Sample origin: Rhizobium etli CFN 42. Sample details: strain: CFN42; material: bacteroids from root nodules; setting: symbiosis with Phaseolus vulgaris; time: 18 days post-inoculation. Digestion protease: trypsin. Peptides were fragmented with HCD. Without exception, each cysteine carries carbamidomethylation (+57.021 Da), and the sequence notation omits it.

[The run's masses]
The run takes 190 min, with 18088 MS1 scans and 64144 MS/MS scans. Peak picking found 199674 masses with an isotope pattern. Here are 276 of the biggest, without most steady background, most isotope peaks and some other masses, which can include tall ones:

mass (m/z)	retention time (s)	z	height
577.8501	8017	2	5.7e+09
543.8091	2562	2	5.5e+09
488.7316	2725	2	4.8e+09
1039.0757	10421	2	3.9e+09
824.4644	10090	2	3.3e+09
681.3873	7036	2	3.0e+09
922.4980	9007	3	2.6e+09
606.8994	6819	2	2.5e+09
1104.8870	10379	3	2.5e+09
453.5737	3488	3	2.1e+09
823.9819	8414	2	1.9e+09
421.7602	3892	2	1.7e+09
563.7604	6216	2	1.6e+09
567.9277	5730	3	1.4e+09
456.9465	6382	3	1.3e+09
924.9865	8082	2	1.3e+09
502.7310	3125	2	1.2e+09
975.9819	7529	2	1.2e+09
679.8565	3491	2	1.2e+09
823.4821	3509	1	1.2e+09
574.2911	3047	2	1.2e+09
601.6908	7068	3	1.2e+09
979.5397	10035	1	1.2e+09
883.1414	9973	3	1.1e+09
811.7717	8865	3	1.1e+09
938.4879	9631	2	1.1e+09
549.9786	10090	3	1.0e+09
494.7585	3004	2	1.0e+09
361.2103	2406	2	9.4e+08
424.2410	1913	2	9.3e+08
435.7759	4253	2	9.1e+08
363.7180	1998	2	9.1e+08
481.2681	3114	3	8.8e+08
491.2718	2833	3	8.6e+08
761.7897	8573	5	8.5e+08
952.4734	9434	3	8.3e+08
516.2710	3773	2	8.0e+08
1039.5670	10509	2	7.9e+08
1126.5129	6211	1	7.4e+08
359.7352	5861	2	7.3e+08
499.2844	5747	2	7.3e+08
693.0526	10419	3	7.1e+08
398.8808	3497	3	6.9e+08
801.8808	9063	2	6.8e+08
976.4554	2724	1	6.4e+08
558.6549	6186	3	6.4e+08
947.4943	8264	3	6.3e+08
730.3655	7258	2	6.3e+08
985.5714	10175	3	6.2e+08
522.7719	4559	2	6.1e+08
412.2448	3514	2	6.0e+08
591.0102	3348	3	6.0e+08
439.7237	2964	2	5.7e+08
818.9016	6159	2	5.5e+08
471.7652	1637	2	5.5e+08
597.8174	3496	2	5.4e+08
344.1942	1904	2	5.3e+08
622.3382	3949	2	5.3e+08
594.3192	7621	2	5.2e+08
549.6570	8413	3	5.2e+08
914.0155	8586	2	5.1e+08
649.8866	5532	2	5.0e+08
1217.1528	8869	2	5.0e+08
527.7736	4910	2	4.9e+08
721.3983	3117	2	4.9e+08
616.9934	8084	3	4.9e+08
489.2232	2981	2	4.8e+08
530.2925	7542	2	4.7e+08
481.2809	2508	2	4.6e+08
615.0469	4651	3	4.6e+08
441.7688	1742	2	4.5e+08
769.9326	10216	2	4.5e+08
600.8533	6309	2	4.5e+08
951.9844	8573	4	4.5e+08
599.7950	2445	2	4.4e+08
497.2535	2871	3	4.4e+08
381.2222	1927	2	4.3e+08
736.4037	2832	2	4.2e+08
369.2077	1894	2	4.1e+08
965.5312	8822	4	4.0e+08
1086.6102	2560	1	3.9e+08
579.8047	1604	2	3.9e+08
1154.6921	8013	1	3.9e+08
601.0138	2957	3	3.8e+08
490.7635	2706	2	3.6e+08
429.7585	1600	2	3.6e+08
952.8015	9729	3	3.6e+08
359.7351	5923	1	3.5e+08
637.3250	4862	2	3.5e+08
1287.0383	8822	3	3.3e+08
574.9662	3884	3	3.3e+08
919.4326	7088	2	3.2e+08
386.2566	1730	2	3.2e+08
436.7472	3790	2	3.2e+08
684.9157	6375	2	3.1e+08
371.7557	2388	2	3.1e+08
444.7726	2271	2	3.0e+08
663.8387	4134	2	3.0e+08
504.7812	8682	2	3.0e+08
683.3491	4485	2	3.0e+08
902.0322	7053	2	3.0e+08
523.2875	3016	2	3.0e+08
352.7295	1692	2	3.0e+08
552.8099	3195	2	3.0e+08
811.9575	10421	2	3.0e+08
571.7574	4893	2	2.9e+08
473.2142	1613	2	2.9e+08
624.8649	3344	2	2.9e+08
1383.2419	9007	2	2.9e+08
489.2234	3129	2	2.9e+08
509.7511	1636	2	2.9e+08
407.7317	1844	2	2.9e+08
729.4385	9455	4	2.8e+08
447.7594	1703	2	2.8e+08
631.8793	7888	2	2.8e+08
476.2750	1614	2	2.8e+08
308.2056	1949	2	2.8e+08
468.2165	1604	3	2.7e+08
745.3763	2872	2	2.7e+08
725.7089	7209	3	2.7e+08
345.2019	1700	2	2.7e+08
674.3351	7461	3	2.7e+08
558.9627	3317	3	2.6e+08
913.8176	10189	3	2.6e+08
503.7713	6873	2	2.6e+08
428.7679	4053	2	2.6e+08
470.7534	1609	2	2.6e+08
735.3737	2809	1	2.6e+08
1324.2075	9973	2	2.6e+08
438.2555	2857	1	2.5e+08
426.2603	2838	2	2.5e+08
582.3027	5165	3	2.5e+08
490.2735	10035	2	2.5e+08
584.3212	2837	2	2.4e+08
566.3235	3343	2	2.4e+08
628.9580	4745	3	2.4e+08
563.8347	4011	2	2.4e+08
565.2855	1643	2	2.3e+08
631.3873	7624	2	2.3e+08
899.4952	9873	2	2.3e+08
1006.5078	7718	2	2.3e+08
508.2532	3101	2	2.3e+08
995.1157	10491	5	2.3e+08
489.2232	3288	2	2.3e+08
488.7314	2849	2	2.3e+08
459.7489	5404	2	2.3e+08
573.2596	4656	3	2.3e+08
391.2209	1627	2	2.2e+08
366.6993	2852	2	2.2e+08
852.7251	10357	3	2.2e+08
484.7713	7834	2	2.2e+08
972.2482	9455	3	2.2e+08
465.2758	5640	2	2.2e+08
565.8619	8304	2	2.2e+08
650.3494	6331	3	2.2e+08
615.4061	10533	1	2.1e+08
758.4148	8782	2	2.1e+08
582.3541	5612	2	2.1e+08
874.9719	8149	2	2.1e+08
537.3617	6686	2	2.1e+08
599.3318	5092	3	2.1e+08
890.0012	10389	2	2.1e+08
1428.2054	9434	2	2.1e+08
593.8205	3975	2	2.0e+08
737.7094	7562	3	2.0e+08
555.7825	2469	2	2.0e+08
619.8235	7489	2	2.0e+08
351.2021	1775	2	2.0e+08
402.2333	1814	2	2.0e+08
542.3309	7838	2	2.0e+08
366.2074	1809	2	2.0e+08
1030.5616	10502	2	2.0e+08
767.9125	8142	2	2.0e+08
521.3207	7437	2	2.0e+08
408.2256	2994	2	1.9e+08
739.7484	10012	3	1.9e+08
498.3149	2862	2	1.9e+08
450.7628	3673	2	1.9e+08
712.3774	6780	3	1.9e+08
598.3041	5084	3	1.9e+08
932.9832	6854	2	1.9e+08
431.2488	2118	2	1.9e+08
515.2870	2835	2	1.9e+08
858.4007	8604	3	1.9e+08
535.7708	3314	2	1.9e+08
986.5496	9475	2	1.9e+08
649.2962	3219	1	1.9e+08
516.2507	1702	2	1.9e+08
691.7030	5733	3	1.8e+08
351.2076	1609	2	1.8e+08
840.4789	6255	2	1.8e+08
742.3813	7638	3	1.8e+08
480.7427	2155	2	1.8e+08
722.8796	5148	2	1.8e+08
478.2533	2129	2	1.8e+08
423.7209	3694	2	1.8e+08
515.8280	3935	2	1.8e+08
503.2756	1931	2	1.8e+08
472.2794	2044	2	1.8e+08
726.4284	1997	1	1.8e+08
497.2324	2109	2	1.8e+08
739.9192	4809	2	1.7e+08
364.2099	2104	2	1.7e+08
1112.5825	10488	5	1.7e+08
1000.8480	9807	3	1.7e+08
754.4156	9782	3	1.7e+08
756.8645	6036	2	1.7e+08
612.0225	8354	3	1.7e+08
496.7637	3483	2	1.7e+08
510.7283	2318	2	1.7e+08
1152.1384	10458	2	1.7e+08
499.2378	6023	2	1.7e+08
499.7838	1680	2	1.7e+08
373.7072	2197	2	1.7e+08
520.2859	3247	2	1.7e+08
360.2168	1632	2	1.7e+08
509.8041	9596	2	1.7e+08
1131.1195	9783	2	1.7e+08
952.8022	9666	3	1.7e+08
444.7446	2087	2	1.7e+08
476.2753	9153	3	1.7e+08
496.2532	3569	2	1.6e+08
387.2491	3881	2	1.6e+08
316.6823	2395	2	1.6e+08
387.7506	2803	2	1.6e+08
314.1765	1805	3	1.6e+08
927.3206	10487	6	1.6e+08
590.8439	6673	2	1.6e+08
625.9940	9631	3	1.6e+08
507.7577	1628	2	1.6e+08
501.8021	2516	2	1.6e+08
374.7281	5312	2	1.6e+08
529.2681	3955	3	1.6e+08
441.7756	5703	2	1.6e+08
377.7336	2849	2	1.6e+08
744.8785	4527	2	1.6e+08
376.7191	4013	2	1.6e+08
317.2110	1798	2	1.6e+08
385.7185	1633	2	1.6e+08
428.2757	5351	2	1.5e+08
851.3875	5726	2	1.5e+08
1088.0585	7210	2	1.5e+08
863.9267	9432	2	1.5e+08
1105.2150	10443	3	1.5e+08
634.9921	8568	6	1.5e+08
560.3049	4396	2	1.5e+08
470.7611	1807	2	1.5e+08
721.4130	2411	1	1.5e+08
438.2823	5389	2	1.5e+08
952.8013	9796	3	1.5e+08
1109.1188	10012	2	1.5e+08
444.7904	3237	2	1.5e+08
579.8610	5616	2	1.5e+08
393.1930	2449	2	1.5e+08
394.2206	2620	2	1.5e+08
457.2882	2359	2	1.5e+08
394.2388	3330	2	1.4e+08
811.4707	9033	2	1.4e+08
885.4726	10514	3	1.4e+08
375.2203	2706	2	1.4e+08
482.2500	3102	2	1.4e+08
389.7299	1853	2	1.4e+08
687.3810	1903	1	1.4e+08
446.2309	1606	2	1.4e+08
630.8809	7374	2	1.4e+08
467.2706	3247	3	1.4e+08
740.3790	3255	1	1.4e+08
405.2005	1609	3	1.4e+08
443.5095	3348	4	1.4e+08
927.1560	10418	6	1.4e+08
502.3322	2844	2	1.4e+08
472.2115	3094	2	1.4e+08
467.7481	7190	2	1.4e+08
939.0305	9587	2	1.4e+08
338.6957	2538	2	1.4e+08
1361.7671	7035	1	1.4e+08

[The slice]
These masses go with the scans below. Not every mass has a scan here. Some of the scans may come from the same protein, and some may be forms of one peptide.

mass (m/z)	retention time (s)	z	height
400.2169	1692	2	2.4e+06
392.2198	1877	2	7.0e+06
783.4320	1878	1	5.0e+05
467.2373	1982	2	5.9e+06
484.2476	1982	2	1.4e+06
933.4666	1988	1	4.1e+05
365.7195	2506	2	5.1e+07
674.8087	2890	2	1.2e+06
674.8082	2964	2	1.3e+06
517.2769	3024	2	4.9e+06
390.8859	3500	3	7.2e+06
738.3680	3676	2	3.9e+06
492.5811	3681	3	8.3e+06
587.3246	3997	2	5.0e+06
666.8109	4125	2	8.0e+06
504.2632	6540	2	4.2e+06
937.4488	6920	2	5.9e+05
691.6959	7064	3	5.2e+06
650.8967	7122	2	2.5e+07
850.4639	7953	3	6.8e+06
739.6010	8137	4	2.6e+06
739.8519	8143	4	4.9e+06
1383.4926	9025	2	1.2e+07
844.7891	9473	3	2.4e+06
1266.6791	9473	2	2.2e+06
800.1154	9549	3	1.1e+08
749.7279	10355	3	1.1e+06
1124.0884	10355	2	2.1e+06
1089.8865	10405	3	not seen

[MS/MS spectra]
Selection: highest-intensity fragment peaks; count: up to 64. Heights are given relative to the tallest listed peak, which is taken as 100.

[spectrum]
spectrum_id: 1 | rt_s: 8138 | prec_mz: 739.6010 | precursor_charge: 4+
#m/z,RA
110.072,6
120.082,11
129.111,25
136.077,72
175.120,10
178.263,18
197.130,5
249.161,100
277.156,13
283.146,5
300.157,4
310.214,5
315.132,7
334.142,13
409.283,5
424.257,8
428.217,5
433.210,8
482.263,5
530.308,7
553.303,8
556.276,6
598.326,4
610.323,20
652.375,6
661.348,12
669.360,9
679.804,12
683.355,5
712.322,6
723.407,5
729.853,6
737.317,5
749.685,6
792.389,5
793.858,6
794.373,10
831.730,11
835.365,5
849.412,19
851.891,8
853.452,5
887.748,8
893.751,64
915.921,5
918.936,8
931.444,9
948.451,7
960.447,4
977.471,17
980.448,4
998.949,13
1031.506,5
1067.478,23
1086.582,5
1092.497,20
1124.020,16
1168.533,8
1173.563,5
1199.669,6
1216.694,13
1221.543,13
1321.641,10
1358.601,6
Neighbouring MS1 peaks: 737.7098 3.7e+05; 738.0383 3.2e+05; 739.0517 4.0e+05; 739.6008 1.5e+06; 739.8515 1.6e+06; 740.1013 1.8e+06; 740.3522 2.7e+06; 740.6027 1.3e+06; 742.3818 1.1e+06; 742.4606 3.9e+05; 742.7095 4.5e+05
Peak identities: immonium H = 110.072 | immonium F = 120.082 | immonium Y = 136.077 | y1 = 175.120 | a2 = 249.161 | b2 = 277.156 | int IGE = 300.157 | int GEF = 334.142 | int GEFV = 433.210 | y4 = 530.308 | y5 = 661.348 | y11++ = 679.804 | y12++ = 737.317 | y18+++ = 749.685 | y6 = 792.389 | y13++ = 793.858 | y20+++ = 831.730 | y7 = 849.412 | y22+++ = 893.751 | y15++ = 918.936 | y23+++ = 931.444 | y8-NH3 = 960.447 | y8 = 977.471 | y16++ = 998.949 | y17++ = 1067.478 | y9 = 1092.497 | y18++ = 1124.020 | y19++ = 1173.563 | y10 = 1221.543 | y11 = 1358.601
Top candidate: YIGEFVLHCHILDHEDQGMMQNIR
How sure: firm

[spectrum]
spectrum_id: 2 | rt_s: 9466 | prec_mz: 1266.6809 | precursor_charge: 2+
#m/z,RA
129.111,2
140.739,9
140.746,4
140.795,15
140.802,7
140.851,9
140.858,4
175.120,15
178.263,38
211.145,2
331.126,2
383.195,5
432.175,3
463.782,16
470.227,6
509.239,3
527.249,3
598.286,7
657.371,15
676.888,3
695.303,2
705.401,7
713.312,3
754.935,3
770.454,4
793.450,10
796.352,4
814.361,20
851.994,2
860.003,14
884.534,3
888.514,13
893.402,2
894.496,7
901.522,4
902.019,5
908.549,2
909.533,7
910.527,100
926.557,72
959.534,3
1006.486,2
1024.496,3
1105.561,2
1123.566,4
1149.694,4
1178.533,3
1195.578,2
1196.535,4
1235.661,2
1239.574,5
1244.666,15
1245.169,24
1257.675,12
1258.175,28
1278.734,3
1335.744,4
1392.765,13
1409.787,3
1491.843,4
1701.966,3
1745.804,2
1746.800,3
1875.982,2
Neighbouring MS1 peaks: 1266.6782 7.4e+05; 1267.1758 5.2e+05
Peak identities: y1 = 175.120 | int PL = 211.145 | int SGAD = 331.126 | b4 = 383.195 | b5 = 470.227 | b6-H2O = 509.239 | b6 = 527.249 | b7 = 598.286 | y6 = 657.371 | y12++ = 676.888 | b8-H2O = 695.303 | y13++ = 705.401 | b8 = 713.312 | y14++ = 754.935 | b9-H2O = 796.352 | b9 = 814.361 | y16++ = 860.003 | b10-H2O = 893.402 | y17-H2O++ = 901.522 | y17-NH3++ = 902.019 | y8-H2O = 908.549 | y8-NH3 = 909.533 | y17++ = 910.527 | y8 = 926.557 | y18-NH3++ = 959.534 | b11-H2O = 1006.486 | b11 = 1024.496 | b12-H2O = 1105.561 | b12 = 1123.566 | parent-H2O++ = 1257.675 | parent-NH3++ = 1258.175 | y12-NH3 = 1335.744 | y13-NH3 = 1392.765 | y13 = 1409.787 | y14-NH3 = 1491.843 | y16-NH3 = 1701.966 | b19 = 1875.982
Top candidate: (pyro)-QTGLSGADTPLVGPTIDLRPGQTVR
How sure: firm

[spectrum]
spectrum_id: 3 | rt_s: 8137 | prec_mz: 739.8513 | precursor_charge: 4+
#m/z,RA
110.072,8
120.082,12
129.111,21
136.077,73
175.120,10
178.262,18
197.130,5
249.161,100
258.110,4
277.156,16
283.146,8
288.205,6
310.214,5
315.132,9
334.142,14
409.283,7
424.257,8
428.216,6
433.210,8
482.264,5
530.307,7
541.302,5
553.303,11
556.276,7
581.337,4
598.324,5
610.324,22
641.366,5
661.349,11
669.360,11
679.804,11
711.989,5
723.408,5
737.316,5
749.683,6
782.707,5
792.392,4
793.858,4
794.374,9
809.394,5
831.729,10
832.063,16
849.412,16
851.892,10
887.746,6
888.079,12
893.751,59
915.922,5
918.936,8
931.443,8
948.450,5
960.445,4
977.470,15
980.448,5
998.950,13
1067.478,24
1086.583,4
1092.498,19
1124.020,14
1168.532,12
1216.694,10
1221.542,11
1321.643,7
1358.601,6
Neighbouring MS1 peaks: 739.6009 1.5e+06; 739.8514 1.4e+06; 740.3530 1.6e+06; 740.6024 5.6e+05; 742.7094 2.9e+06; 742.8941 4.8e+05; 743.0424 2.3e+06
Peak identities: immonium H = 110.072 | immonium F = 120.082 | immonium Y = 136.077 | y1 = 175.120 | a2 = 249.161 | b2 = 277.156 | y2 = 288.205 | int GEF = 334.142 | int GEFV = 433.210 | y4 = 530.307 | y5 = 661.349 | y11++ = 679.804 | y17+++ = 711.989 | y12++ = 737.316 | y18+++ = 749.683 | y19+++ = 782.707 | y6 = 792.392 | y13++ = 793.858 | y20+++ = 831.729 | y20+++ M+1 = 832.063 | y7 = 849.412 | y22+++ = 893.751 | y15++ = 918.936 | y23+++ = 931.443 | y8-NH3 = 960.445 | y8 = 977.470 | y16++ = 998.950 | y17++ = 1067.478 | y9 = 1092.498 | y18++ = 1124.020 | y10 = 1221.542 | y11 = 1358.601
Top candidate: YIGEFVLHCHILDHEDQGMMQNIR via the M+1 peak
How sure: firm

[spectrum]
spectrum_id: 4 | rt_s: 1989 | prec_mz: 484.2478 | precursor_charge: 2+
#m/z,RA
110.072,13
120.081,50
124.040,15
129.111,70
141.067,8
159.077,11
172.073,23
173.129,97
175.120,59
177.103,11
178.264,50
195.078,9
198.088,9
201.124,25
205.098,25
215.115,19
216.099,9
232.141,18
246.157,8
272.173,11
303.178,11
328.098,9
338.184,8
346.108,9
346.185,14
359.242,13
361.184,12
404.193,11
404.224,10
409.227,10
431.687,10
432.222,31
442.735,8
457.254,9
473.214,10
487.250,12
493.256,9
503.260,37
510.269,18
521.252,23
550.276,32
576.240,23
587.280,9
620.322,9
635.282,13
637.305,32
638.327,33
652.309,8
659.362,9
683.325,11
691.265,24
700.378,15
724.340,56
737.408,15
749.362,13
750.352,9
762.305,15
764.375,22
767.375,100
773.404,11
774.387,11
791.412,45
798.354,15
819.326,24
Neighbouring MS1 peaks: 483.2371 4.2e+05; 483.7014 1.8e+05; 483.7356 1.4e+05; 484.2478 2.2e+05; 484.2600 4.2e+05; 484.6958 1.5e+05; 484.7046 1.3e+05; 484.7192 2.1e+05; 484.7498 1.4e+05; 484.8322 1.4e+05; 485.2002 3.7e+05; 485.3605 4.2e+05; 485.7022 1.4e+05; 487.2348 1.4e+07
Peak identities: a2 = 173.129 | y1 = 175.120 | b2 = 201.124 | y2 = 338.184 | y3 = 409.227 | y4 = 510.269 | y5-H2O = 620.322 | y5 = 638.327 | y6-H2O = 749.362 | y6-NH3 = 750.352 | y6 = 767.375
Top candidate: TVEQTAYR
How sure: firm

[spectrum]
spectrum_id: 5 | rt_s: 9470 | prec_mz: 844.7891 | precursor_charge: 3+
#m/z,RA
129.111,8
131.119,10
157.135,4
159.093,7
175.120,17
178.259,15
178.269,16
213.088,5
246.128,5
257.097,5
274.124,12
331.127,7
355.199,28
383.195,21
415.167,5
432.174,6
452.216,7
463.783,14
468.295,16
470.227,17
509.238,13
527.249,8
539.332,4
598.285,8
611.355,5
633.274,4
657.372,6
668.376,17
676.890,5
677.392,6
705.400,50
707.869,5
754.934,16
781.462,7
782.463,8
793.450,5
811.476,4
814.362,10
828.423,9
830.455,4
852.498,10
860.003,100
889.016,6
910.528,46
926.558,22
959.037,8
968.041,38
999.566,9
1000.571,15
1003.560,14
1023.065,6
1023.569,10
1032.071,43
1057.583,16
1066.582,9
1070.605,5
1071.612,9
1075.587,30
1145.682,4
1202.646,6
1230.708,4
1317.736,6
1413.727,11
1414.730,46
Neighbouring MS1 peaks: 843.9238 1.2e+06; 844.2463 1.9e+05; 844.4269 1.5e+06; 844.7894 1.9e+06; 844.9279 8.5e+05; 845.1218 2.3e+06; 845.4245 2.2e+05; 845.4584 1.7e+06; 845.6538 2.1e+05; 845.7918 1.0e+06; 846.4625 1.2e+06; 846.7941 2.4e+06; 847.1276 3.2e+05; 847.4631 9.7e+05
The same neutral mass as scan 2, in a different charge state and at about the same time. Recurring here: scan 2's y1, y6, y8, y12++, y13++, y14++, y16++ and y17++.
Peak identities: y1 = 175.120 | b2 = 213.088 | int SGAD = 331.127 | a4 = 355.199 | b4 = 383.195 | b5-H2O = 452.216 | y8++ = 463.783 | b5 = 470.227 | b6-H2O = 509.238 | b6 = 527.249 | b7 = 598.285 | y6 = 657.372 | y12-NH3++ = 668.376 | y12++ = 676.890 | y12++ M+1 = 677.392 | y13++ = 705.400 | y14++ = 754.934 | y15++ = 811.476 | b9 = 814.362 | y16++ = 860.003 | y17++ = 910.528 | y8 = 926.558 | y18-H2O++ = 959.037 | y18++ = 968.041 | y19++ = 1003.560 | y20-H2O++ = 1023.065 | y9-H2O = 1023.569 | y20++ = 1032.071 | y21-H2O++ = 1066.582 | y21++ = 1075.587 | y24-NH3++ = 1202.646
Top candidate: (pyro)-QTGLSGADTPLVGPTIDLRPGQTVR
How sure: firm
Probable second peptide in the scan: LCPDMAFAIGPLPER (2+), giving b2 = 274.124 | y5 = 611.355 | y7 = 781.462 | y8 = 852.498 | y9 = 999.566 | y10 = 1070.605 | y13 = 1413.727

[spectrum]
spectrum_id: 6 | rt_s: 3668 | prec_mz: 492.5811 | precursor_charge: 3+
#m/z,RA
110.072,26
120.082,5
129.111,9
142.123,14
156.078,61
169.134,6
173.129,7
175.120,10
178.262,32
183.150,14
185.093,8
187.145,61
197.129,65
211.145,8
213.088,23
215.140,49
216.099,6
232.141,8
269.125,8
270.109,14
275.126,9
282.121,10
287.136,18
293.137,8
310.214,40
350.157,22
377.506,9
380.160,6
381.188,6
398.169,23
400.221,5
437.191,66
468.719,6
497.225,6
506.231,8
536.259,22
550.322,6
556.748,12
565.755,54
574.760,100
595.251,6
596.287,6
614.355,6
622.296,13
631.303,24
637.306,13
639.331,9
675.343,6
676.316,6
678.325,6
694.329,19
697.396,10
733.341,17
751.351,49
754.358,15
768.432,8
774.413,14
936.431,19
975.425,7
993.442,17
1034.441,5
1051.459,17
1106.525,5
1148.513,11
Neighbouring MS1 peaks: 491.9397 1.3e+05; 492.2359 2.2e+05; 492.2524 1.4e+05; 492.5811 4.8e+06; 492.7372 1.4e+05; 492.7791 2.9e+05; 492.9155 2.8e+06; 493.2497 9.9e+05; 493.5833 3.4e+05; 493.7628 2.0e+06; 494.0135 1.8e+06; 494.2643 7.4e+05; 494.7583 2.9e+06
Peak identities: immonium H = 110.072 | y1 = 156.078 | int LP-CO = 183.150 | int PD-CO = 185.093 | a2 = 187.145 | b2-H2O = 197.129 | int LP = 211.145 | int PD = 213.088 | b2 = 215.140 | int GGT = 216.099 | int PDG = 270.109 | y2-H2O = 275.126 | int SGH = 282.121 | y2 = 293.137 | b3-H2O = 310.214 | y3 = 350.157 | int VSGH = 381.188 | int PDGQ = 398.169 | y4 = 437.191 | y10++ = 468.719 | y5 = 536.259 | y12-H2O++ = 565.755 | y12++ = 574.760 | y13-H2O++ = 622.296 | y13++ = 631.303 | y6 = 637.306 | y7-H2O = 676.316 | y7 = 694.329 | y8-H2O = 733.341 | y8 = 751.351 | y10 = 936.431 | y11-NH3 = 1034.441 | y11 = 1051.459 | y12 = 1148.513
Top candidate: ITLPDGQGGTVSGHH
How sure: firm

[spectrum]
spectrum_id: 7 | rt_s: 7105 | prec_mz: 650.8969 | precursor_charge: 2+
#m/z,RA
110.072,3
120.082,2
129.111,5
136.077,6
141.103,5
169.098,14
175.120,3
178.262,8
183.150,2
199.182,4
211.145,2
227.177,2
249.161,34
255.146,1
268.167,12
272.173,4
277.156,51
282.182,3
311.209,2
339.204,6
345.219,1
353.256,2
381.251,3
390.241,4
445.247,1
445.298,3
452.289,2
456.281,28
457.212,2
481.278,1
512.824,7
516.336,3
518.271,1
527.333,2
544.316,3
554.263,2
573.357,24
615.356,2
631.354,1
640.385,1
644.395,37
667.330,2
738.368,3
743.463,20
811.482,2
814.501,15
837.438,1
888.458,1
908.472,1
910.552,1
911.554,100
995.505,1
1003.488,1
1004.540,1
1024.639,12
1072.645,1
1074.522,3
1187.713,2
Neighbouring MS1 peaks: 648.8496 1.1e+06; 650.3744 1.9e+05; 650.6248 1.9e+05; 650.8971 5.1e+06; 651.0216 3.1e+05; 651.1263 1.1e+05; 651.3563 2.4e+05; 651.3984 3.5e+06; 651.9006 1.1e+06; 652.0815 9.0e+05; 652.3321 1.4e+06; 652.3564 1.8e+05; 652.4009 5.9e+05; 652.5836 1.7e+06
Peak identities: nothing assigned
Top candidate: no peptide assigned

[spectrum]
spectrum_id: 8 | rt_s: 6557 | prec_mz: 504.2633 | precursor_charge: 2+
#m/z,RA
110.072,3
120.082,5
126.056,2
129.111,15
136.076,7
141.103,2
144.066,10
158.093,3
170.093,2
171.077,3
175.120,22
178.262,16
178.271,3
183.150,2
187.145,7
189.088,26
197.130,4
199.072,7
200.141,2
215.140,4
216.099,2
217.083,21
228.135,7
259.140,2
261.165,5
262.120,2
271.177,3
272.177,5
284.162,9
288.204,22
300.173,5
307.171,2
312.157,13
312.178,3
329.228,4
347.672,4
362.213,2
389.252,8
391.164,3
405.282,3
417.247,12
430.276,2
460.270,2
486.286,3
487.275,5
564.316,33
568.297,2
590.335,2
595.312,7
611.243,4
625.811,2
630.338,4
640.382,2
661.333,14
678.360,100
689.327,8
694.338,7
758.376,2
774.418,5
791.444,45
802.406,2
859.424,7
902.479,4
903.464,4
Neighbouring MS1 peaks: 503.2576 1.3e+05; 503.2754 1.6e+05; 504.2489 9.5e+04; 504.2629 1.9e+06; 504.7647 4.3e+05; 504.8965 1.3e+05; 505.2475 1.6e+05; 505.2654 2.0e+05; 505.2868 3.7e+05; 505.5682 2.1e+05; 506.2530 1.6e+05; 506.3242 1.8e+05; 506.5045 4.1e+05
Peak identities: immonium F = 120.082 | y1-NH3 = 158.093 | y1 = 175.120 | int TI-CO = 187.145 | a2 = 189.088 | int TI-H2O = 197.130 | b2-H2O = 199.072 | int IN-CO = 200.141 | int TI = 215.140 | b2 = 217.083 | int IN = 228.135 | int NF = 262.120 | y2-NH3 = 271.177 | y2 = 288.204 | b3-H2O = 312.157 | int NFE = 391.164 | y3 = 417.247 | y4 = 564.316 | y5-NH3 = 661.333 | y5 = 678.360 | y6-NH3 = 774.418 | y6 = 791.444
Top candidate: DTINFEIR
How sure: firm

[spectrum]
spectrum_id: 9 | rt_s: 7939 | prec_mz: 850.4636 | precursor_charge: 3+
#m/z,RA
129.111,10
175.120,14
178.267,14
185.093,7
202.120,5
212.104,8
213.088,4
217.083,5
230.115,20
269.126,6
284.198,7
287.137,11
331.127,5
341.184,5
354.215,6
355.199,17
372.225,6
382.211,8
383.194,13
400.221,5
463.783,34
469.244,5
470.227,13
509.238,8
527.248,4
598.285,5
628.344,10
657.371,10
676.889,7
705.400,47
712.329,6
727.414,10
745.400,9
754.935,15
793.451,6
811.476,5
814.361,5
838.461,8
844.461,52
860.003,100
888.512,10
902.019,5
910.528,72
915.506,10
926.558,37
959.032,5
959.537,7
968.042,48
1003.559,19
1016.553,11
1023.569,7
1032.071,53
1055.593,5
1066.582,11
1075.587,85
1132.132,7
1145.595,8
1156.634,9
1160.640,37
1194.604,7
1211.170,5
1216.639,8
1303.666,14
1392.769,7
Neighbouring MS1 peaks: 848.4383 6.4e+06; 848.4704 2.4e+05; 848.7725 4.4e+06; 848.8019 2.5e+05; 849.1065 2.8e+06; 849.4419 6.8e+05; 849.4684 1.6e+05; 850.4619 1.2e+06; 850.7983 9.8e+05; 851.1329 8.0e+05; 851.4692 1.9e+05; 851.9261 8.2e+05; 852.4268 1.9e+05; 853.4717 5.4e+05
Against scan 2, this peptide measures about 17.02 Da heavier. Shared peaks include that scan's y1, y6, y8, y12++, y13++, y14++, y16++ and y17++. Shifted by that mass: that scan's b4 to 400.221.
Peak identities: y1 = 175.120 | a2 = 202.120 | b2-H2O = 212.104 | b2-NH3 = 213.088 | int DT = 217.083 | b2 = 230.115 | b3-H2O = 269.126 | b3 = 287.137 | int SGAD = 331.127 | int VGPT = 355.199 | a4 = 372.225 | b4-H2O = 382.211 | b4-NH3 = 383.194 | b4 = 400.221 | y8++ = 463.783 | b5-H2O = 469.244 | b5-NH3 = 470.227 | b6-NH3 = 527.248 | b7-NH3 = 598.285 | y6 = 657.371 | y12++ = 676.889 | y13++ = 705.400 | b8-H2O = 712.329 | y14++ = 754.935 | y15++ = 811.476 | b9-NH3 = 814.361 | parent-H2O+++ = 844.461 | y16++ = 860.003 | y17-NH3++ = 902.019 | y17++ = 910.528 | y8 = 926.558 | y18-H2O++ = 959.032 | y18-NH3++ = 959.537 | y18++ = 968.042 | y19++ = 1003.559 | y9-H2O = 1023.569 | y20++ = 1032.071 | y21-H2O++ = 1066.582 | y21++ = 1075.587 | y22++ = 1132.132 | y23++ = 1160.640 | y24++ = 1211.170 | y13-NH3 = 1392.769
Top candidate: QTGLSGADTPLVGPTIDLRPGQTVR
How sure: firm

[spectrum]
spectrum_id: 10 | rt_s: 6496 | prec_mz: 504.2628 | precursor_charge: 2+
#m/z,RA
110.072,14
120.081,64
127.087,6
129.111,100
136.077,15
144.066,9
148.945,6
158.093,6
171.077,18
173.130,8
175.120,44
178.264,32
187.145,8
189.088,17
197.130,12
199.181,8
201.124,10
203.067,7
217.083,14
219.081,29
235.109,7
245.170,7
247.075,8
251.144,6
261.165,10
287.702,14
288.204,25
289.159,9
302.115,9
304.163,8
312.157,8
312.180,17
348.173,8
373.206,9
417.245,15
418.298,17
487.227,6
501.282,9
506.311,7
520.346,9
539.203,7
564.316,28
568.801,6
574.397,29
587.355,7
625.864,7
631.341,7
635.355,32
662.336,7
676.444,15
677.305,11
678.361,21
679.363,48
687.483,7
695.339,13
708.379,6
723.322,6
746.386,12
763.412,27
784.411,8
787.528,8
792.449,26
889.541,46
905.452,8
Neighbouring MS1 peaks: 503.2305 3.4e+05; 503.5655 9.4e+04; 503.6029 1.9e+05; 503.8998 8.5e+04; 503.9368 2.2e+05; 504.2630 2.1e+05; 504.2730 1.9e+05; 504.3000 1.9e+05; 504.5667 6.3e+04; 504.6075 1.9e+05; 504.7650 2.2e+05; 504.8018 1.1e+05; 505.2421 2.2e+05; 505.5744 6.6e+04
Same precursor as scan 8. Shared peaks include scan 8's b2, y1, y2, y3, y4 and y5.
Peak identities: immonium F = 120.081 | y1-NH3 = 158.093 | y1 = 175.120 | a2 = 189.088 | b2 = 217.083 | y2 = 288.204 | b3-H2O = 312.157 | y3 = 417.245 | y4 = 564.316 | y5 = 678.361
Top candidate: DTINFEIR
How sure: firm

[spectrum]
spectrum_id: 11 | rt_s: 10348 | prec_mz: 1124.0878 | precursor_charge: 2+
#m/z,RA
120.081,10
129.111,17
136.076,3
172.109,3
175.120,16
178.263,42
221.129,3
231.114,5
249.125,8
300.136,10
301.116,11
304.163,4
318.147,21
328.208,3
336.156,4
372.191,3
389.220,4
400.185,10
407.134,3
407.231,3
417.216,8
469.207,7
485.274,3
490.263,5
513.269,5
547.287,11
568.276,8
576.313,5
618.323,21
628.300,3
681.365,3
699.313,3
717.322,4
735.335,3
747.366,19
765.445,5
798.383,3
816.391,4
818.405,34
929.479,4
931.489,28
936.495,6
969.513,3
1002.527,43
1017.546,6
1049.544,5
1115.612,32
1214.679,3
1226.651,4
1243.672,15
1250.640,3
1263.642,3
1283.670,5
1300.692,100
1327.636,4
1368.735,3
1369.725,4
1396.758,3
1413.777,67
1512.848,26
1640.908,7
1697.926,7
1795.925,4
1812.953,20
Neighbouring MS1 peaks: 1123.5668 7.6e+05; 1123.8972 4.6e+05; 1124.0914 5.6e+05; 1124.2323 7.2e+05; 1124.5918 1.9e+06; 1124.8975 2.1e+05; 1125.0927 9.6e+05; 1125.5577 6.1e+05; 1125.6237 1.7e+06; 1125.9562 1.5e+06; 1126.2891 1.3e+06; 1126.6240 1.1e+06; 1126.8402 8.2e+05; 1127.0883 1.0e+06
Peak identities: immonium F = 120.081 | y1 = 175.120 | a2 = 221.129 | b2-H2O = 231.114 | b2 = 249.125 | int N(deam)GQ = 301.116 | y2 = 304.163 | b3-H2O = 318.147 | b3 = 336.156 | int VN(deam)GQ = 400.185 | b4-H2O = 417.216 | y4 = 490.263 | y5 = 547.287 | y6 = 618.323 | b7-H2O = 717.322 | b7 = 735.335 | y7 = 747.366 | b8-H2O = 816.391 | y8 = 818.405 | b9-H2O = 929.479 | y9 = 931.489 | y10 = 1002.527 | y11 = 1115.612 | y12-NH3 = 1226.651 | y12 = 1243.672 | y13-NH3 = 1283.670 | y13 = 1300.692 | y14-NH3 = 1396.758 | y14 = 1413.777 | y15 = 1512.848 | y16 = 1640.908 | y17 = 1697.926 | y18-NH3 = 1795.925 | y18 = 1812.953
Top candidate: FTSVN(deam)GQVLGQLALAEAGSVER
How sure: firm

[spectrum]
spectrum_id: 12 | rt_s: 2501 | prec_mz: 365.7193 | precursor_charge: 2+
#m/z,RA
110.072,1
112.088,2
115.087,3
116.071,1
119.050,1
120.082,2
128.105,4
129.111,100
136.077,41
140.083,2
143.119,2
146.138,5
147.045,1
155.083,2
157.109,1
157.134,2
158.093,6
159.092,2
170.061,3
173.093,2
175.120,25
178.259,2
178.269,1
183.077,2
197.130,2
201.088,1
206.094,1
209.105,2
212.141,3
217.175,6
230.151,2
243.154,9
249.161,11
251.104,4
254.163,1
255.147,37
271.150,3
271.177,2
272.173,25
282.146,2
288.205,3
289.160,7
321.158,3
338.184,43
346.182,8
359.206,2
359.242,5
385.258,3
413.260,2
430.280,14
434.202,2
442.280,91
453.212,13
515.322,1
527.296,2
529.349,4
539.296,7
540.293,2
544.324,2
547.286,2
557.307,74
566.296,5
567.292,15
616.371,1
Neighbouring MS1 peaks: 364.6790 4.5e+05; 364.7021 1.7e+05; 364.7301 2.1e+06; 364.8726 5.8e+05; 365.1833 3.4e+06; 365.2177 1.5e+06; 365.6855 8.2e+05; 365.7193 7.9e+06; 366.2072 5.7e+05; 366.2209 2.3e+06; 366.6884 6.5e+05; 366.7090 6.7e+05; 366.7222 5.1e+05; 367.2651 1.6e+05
Peak identities: immonium R-NH3 = 112.088 | y1-H2O = 157.109 | y1-NH3 = 158.093 | a2 = 173.093 | y1 = 175.120 | b2-H2O = 183.077 | b2 = 201.088 | y2-NH3 = 271.177 | b3-H2O = 282.146 | y2 = 288.205 | y3 = 359.242 | y4 = 430.280 | y5 = 529.349
Top candidate: EAVAALR via the M+1 peak
How sure: fair

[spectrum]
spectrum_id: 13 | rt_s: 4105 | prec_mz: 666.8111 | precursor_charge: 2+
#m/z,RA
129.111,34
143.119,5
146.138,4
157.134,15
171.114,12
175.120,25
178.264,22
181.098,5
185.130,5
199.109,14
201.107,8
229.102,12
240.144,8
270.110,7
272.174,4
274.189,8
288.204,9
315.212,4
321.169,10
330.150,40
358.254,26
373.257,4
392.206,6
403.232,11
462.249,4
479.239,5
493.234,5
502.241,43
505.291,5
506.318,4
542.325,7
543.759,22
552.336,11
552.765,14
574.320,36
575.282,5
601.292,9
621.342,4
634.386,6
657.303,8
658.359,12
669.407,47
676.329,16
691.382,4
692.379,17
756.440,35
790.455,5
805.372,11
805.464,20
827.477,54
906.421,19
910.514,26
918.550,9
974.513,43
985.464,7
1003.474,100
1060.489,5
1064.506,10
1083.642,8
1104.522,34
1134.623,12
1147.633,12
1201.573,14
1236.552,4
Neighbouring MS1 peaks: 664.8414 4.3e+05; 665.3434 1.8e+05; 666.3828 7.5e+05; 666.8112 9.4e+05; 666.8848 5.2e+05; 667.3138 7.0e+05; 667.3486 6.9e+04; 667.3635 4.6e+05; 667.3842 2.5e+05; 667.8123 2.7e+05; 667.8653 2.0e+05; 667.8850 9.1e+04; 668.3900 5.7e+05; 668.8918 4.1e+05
Peak identities: int PT-CO = 171.114 | y1 = 175.120 | int PT-H2O = 181.098 | int PT = 199.109 | a2 = 201.107 | b2 = 229.102 | b3 = 330.150 | y3 = 403.232 | y9-H2O++ = 493.234 | y9++ = 502.241 | y10-H2O++ = 543.759 | y10++ = 552.765 | y5 = 575.282 | y11++ = 601.292 | y6 = 676.329 | y7 = 805.372 | y8 = 906.421 | y9-H2O = 985.464 | y9 = 1003.474 | y10 = 1104.522 | y11 = 1201.573
Top candidate: MPTPTETGDIDR
How sure: firm

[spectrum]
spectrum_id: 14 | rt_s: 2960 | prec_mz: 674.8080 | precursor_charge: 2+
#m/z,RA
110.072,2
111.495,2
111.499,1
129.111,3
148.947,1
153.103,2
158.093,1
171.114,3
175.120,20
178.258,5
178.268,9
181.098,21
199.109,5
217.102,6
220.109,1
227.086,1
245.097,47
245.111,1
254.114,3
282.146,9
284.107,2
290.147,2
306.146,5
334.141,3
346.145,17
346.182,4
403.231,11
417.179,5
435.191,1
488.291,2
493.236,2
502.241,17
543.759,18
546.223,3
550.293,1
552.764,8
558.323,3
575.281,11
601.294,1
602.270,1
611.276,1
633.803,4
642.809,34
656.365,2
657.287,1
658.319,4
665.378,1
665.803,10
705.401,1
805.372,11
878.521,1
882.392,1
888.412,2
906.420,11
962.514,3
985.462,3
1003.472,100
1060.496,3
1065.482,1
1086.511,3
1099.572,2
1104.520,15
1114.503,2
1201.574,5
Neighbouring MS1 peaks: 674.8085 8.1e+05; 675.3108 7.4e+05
Compared with scan 13, this peptide measures about 15.99 Da heavier. The peaks in common include scan 13's y7, y8, y9, y9++, y10, y10++, y11 and y11++. Shifted by that mass: that scan's b2 to 245.097, b3 to 346.145.
Peak identities: y1-NH3 = 158.093 | int PT-CO = 171.114 | y1 = 175.120 | b2-CH4SO = 181.098 | int PT = 199.109 | a2 = 217.102 | b2-H2O = 227.086 | b2 = 245.097 | b3-CH4SO = 282.146 | y2 = 290.147 | b3 = 346.145 | y3 = 403.231 | y9-H2O++ = 493.236 | y9++ = 502.241 | y10-H2O++ = 543.759 | y10++ = 552.764 | y5 = 575.281 | y11++ = 601.294 | parent-CH4SO++ = 642.809 | y6-H2O = 658.319 | parent-H2O++ = 665.803 | y7 = 805.372 | b9-CH4SO = 882.392 | y8-H2O = 888.412 | y8 = 906.420 | y9-H2O = 985.462 | y9 = 1003.472 | y10-H2O = 1086.511 | y10 = 1104.520 | y11 = 1201.574
Top candidate: M(ox)PTPTETGDIDR
How sure: firm

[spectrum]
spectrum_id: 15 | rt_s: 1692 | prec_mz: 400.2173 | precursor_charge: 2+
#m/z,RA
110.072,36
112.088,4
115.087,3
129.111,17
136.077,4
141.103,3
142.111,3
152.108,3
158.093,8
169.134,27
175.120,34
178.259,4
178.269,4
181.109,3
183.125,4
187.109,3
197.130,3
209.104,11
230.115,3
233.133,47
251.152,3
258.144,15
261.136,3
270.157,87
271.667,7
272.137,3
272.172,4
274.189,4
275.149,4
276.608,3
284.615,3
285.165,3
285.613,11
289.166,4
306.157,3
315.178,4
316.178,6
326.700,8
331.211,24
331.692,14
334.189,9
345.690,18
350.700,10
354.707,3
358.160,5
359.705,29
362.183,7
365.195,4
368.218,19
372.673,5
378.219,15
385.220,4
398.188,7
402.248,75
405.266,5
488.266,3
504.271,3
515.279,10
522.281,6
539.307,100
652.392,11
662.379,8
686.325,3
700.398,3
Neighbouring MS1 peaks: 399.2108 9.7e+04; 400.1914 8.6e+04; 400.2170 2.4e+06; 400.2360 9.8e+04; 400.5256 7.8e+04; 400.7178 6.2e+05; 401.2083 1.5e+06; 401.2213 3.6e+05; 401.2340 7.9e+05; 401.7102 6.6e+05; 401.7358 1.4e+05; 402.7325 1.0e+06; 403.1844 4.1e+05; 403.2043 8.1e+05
Peak identities: immonium H = 110.072 | immonium R-NH3 = 112.088 | y1-NH3 = 158.093 | y1 = 175.120 | int HA-CO = 181.109 | b2-CH4SO = 197.130 | int HA = 209.104 | a2 = 233.133 | int IH = 251.152 | y5++ = 270.157 | y2 = 274.189 | y6++ = 326.700 | y3 = 331.211 | b3-CH4SO = 334.189 | int HAGV = 365.195 | parent-CH4SO++ = 368.218 | y4-NH3 = 385.220 | b3 = 398.188 | y4 = 402.248 | y5-NH3 = 522.281 | y5 = 539.307 | y6 = 652.392
Top candidate: M(ox)IHAGVR
How sure: firm

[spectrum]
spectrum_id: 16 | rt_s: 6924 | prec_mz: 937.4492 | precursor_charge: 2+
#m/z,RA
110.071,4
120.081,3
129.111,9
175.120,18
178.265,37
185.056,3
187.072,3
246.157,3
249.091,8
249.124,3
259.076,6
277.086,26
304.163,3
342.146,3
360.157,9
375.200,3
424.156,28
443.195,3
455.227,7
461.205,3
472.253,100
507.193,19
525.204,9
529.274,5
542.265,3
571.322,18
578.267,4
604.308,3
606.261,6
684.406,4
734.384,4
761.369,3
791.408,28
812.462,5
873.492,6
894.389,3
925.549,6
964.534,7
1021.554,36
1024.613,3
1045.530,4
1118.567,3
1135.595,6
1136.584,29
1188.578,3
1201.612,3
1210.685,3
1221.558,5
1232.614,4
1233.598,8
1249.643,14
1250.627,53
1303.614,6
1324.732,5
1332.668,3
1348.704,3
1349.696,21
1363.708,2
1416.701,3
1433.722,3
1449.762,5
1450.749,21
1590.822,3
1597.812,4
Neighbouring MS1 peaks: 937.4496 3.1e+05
Peak identities: nothing assigned
Top candidate: no reliable match

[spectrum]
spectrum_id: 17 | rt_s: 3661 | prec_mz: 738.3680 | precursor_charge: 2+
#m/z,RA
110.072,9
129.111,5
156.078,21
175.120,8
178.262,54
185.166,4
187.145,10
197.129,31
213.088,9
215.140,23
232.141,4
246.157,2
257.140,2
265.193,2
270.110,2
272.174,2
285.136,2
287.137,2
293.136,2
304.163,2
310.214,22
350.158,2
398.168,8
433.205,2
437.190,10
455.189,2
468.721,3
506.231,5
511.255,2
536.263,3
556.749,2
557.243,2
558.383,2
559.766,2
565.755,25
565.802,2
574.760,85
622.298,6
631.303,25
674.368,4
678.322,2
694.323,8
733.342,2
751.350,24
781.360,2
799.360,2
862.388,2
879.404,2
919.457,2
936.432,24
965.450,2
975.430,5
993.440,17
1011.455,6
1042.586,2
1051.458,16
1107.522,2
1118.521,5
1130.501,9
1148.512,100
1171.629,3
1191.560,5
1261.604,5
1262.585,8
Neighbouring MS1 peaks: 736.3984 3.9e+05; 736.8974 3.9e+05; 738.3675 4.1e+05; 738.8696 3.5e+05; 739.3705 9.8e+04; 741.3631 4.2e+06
Same neutral mass as scan 6, at another charge and at about the same time. Shared peaks include scan 6's y7, y8, y10, y10++, y11, y12, y12++ and y13++.
Peak identities: immonium H = 110.072 | y1 = 156.078 | a2 = 187.145 | b2-H2O = 197.129 | int PD = 213.088 | b2 = 215.140 | int PDG = 270.110 | y2 = 293.136 | b3-H2O = 310.214 | y3 = 350.158 | int PDGQ = 398.168 | y4 = 437.190 | int PDGQG = 455.189 | y10++ = 468.721 | y5 = 536.263 | y12-H2O++ = 565.755 | y12++ = 574.760 | y13-H2O++ = 622.298 | y13++ = 631.303 | y7 = 694.323 | y8-H2O = 733.342 | y8 = 751.350 | y9-NH3 = 862.388 | y9 = 879.404 | y10 = 936.432 | y11 = 1051.458 | y12-H2O = 1130.501 | y12 = 1148.512 | y13 = 1261.604
Top candidate: ITLPDGQGGTVSGHH
How sure: firm

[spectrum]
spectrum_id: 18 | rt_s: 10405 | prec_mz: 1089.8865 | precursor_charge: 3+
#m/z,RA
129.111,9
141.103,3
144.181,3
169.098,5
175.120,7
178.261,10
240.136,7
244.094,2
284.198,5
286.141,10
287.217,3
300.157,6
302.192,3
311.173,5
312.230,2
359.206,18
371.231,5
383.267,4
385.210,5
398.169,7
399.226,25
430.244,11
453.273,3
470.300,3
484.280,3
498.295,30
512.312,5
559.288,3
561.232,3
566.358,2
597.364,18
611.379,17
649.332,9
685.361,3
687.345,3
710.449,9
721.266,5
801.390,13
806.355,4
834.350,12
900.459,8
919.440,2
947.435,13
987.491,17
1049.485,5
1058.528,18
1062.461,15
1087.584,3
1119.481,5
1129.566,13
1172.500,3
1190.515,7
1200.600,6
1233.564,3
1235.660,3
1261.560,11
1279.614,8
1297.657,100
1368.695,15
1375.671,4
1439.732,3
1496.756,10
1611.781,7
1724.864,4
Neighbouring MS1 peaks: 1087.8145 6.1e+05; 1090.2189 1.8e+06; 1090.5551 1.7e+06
Peak identities: int AP-CO = 141.103 | int AP = 169.098 | y1 = 175.120 | int AAP = 240.136 | int AGD = 244.094 | int ALV = 284.198 | b3 = 286.141 | int DAL = 300.157 | int AAPA = 311.173 | int LVV = 312.230 | y3 = 359.206 | a4 = 371.231 | int ALVV = 383.267 | int PGAGD = 398.169 | b4 = 399.226 | y4 = 430.244 | a5 = 470.300 | b5 = 498.295 | y5 = 559.288 | int PGAGDY = 561.232 | b6 = 597.364 | y13++ = 649.332 | y6 = 687.345 | b7 = 710.449 | y7 = 801.390 | y8 = 900.459 | y9 = 987.491 | y10 = 1058.528 | y11 = 1129.566 | y12 = 1200.600 | y26++ = 1279.614 | y13 = 1297.657 | y14 = 1368.695 | y15 = 1439.732 | y16 = 1496.756 | y17 = 1611.781 | y18 = 1724.864
Top candidate: VDALVVLPGAGDYCIIDGAAPAAASVNQEAPSR
How sure: firm

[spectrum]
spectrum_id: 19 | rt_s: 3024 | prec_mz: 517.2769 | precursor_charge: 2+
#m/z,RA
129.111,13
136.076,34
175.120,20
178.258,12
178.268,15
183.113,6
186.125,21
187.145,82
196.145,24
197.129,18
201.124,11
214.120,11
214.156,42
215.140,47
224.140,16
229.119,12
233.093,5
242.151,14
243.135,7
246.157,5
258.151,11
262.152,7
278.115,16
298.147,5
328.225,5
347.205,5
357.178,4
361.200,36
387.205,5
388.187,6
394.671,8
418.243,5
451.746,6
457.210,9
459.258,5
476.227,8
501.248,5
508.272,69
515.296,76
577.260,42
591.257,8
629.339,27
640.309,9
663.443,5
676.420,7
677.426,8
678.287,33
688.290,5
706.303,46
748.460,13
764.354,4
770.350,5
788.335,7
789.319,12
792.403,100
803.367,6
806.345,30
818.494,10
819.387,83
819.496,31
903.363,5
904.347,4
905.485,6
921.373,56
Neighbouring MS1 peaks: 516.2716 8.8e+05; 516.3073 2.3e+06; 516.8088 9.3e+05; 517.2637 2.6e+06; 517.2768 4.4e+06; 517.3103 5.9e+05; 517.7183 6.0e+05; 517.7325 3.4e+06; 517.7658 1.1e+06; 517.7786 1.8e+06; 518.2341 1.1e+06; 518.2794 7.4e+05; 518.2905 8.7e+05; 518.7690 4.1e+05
Peak identities: immonium Y = 136.076 | y1 = 175.120 | a2 = 214.156 | b2-H2O = 224.140 | b2 = 242.151 | y2 = 246.157 | y5++ = 258.151 | y3 = 347.205 | b3-H2O = 387.205 | b3-NH3 = 388.187 | y4 = 418.243 | b4-H2O = 501.248 | parent-H2O++ = 508.272 | y5 = 515.296 | y6 = 629.339 | y7 = 792.403 | y8 = 905.485
Top candidate: QIYNPATAR
How sure: firm
Probable second peptide in the scan: IDQSDDWR (2+), giving b2 = 229.119 | b3 = 357.178 | y2 = 361.200 | y3 = 476.227 | y4 = 591.257 | y5 = 678.287 | y6 = 806.345 | y7 = 921.373

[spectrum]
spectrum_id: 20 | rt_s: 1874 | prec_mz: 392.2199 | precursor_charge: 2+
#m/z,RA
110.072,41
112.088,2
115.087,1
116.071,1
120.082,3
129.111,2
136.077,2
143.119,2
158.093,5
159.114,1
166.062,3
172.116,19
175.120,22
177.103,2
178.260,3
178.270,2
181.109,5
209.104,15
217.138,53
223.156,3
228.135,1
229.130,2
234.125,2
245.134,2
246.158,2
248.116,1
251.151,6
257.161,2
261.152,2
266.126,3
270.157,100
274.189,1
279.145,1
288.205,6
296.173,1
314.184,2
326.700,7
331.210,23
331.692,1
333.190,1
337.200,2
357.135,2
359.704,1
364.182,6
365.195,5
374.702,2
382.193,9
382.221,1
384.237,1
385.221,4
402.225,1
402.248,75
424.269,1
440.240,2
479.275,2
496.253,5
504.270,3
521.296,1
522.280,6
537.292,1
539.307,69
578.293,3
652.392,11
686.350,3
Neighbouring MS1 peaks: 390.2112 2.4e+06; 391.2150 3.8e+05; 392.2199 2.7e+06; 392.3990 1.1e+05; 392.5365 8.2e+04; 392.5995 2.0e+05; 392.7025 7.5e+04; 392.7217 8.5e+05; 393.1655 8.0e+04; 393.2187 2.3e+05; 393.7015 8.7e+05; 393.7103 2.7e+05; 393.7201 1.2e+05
Relative to scan 15, the neutral mass is about 15.99 Da lighter. The peaks in common include that scan's y1, y2, y3, y4, y5, y5++, y6 and y6++. Shifted by that mass: scan 15's b3 to 382.193.
Peak identities: immonium H = 110.072 | immonium R-NH3 = 112.088 | y1-NH3 = 158.093 | y1 = 175.120 | int HA-CO = 181.109 | int HA = 209.104 | a2 = 217.138 | int IH-CO = 223.156 | int AGV = 228.135 | b2 = 245.134 | int IH = 251.151 | y2-NH3 = 257.161 | int HAG = 266.126 | y5++ = 270.157 | y2 = 274.189 | y3-NH3 = 314.184 | y6++ = 326.700 | y3 = 331.210 | b3-H2O = 364.182 | int HAGV = 365.195 | b3 = 382.193 | y4-H2O = 384.237 | y4-NH3 = 385.221 | y4 = 402.248 | y5-NH3 = 522.280 | y5 = 539.307 | y6 = 652.392
Top candidate: MIHAGVR
How sure: firm

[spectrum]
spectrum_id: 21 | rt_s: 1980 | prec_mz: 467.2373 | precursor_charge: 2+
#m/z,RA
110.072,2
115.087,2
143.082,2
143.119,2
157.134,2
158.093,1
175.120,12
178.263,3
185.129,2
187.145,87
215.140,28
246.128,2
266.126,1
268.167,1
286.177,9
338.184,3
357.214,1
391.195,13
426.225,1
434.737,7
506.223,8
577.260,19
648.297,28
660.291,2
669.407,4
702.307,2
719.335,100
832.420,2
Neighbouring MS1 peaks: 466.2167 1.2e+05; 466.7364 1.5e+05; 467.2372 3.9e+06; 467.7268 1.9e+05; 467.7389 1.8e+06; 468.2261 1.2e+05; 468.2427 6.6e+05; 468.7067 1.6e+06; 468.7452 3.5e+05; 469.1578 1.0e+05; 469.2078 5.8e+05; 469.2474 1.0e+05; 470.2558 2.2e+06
Peak identities: int AA-CO = 115.087 | int AA = 143.082 | int LA-CO = 157.134 | y1-NH3 = 158.093 | y1 = 175.120 | int LA = 185.129 | a2 = 187.145 | b2 = 215.140 | b3-H2O = 268.167 | b3 = 286.177 | b4 = 357.214 | y3 = 391.195 | y4 = 506.223 | y5 = 577.260 | y6 = 648.297 | y7-NH3 = 702.307 | y7 = 719.335 | y8 = 832.420
Top candidate: TLAAADTDR
How sure: firm

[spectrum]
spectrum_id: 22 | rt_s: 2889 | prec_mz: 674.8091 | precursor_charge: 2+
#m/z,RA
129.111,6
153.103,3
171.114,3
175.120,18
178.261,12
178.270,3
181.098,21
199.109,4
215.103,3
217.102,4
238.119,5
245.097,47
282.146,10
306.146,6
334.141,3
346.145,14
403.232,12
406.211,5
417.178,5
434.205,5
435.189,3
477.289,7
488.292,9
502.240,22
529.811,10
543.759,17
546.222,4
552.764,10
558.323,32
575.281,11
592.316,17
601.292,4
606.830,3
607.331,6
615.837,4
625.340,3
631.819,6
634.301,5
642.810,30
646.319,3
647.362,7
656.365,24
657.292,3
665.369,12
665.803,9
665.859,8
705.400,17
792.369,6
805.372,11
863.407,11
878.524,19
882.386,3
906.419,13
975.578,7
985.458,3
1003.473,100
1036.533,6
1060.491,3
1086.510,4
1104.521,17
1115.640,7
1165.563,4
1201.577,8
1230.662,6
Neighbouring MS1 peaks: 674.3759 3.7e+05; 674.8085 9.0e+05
The same precursor as scan 14. Recurring here: scan 14's y7, y8, y9, y9++, y10, y10++, y11 and y11++.
Peak identities: int PT-CO = 171.114 | y1 = 175.120 | b2-CH4SO = 181.098 | int PT = 199.109 | a2 = 217.102 | b2 = 245.097 | b3-CH4SO = 282.146 | b3 = 346.145 | y3 = 403.232 | y9++ = 502.240 | y10-H2O++ = 543.759 | y10++ = 552.764 | y5 = 575.281 | y11++ = 601.292 | parent-CH4SO++ = 642.810 | parent-H2O++ = 665.803 | y7 = 805.372 | b9-CH4SO = 882.386 | y8 = 906.419 | y9-H2O = 985.458 | y9 = 1003.473 | y10-H2O = 1086.510 | y10 = 1104.521 | y11 = 1201.577
Top candidate: M(ox)PTPTETGDIDR
How sure: firm

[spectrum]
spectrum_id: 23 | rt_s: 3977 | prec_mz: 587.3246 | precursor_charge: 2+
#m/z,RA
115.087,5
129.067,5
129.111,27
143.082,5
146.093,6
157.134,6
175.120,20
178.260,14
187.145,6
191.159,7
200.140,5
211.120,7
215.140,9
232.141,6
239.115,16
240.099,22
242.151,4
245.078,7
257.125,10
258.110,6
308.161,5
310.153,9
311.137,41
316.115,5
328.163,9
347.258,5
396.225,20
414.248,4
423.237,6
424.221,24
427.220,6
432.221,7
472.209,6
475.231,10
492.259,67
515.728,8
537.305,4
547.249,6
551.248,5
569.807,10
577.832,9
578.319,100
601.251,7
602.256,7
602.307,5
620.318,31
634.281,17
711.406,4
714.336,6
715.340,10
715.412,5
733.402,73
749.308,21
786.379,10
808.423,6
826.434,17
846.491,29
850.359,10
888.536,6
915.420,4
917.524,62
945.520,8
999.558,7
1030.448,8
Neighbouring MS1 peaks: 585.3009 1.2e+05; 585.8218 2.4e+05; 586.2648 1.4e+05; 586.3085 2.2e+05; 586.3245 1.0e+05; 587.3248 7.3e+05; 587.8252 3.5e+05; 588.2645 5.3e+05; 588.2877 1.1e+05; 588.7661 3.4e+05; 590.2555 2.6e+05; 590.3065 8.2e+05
Peak identities: y1 = 175.120 | b2-H2O = 239.115 | b2-NH3 = 240.099 | int LQ = 242.151 | b2 = 257.125 | b3-H2O = 310.153 | b3-NH3 = 311.137 | b3 = 328.163 | int LQPG = 396.225 | b4-H2O = 423.237 | b4-NH3 = 424.221 | y4-NH3 = 475.231 | y4 = 492.259 | b5-NH3 = 537.305 | parent-H2O++ = 578.319 | y5 = 620.318 | y6 = 733.402 | y7 = 846.491 | y8 = 917.524
Top candidate: QQAILQPGYR
How sure: firm

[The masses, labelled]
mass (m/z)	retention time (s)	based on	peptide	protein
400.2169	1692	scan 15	M(ox)IHAGVR	Probable L-ascorbate oxidase protein (Q8KKW5)
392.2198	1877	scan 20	MIHAGVR	Probable L-ascorbate oxidase protein (Q8KKW5)
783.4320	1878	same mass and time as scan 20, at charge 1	MIHAGVR	Probable L-ascorbate oxidase protein (Q8KKW5)
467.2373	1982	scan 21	TLAAADTDR	Probable L-ascorbate oxidase protein (Q8KKW5)
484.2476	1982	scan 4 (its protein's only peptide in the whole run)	TVEQTAYR	Probable transcriptional regulator protein, GntR family (Q2JYZ0) (rests on one peptide)
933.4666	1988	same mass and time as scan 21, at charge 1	TLAAADTDR	Probable L-ascorbate oxidase protein (Q8KKW5)
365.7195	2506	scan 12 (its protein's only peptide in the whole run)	EAVAALR via the M+1 peak (uncertain)	Probable transcriptional regulator protein, GntR family (Q2JYZ0), if the peptide is right (rests on one peptide)
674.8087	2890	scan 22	M(ox)PTPTETGDIDR	Probable L-ascorbate oxidase protein (Q8KKW5)
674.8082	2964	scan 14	M(ox)PTPTETGDIDR	Probable L-ascorbate oxidase protein (Q8KKW5)
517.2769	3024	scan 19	QIYNPATAR	Probable L-ascorbate oxidase protein (Q8KKW5)
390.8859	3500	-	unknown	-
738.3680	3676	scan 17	ITLPDGQGGTVSGHH	Probable L-ascorbate oxidase protein (Q8KKW5)
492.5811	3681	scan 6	ITLPDGQGGTVSGHH	Probable L-ascorbate oxidase protein (Q8KKW5)
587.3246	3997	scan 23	QQAILQPGYR	Probable L-ascorbate oxidase protein (Q8KKW5)
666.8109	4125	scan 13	MPTPTETGDIDR	Probable L-ascorbate oxidase protein (Q8KKW5)
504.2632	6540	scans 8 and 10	DTINFEIR	Probable L-ascorbate oxidase protein (Q8KKW5)
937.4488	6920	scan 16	unknown	-
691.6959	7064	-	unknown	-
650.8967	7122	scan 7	unknown	-
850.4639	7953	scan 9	QTGLSGADTPLVGPTIDLRPGQTVR	Probable L-ascorbate oxidase protein (Q8KKW5)
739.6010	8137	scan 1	YIGEFVLHCHILDHEDQGMMQNIR	Probable L-ascorbate oxidase protein (Q8KKW5)
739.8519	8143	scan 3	YIGEFVLHCHILDHEDQGMMQNIR via the M+1 peak	Probable L-ascorbate oxidase protein (Q8KKW5)
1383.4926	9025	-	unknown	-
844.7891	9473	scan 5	(pyro)-QTGLSGADTPLVGPTIDLRPGQTVR	Probable L-ascorbate oxidase protein (Q8KKW5)
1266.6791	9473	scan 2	(pyro)-QTGLSGADTPLVGPTIDLRPGQTVR	Probable L-ascorbate oxidase protein (Q8KKW5)
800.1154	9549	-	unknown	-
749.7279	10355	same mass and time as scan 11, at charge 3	FTSVN(deam)GQVLGQLALAEAGSVER	Probable L-ascorbate oxidase protein (Q8KKW5)
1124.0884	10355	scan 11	FTSVN(deam)GQVLGQLALAEAGSVER	Probable L-ascorbate oxidase protein (Q8KKW5)
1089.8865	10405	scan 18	VDALVVLPGAGDYCIIDGAAPAAASVNQEAPSR	Probable L-ascorbate oxidase protein (Q8KKW5)

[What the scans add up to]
- Scans 1, 2, 3, 5, 6, 8, 9, 10, 11, 13, 14, 15, 17, 18, 19, 20, 21, 22 and 23: 11 peptides of Probable L-ascorbate oxidase protein (RHE_PD00035, Q8KKW5). These scans cover residues 65-73, 87-111, 212-223, 283-304, 307-321, 331-339, 369-411 and 600-638 of its 638 residues.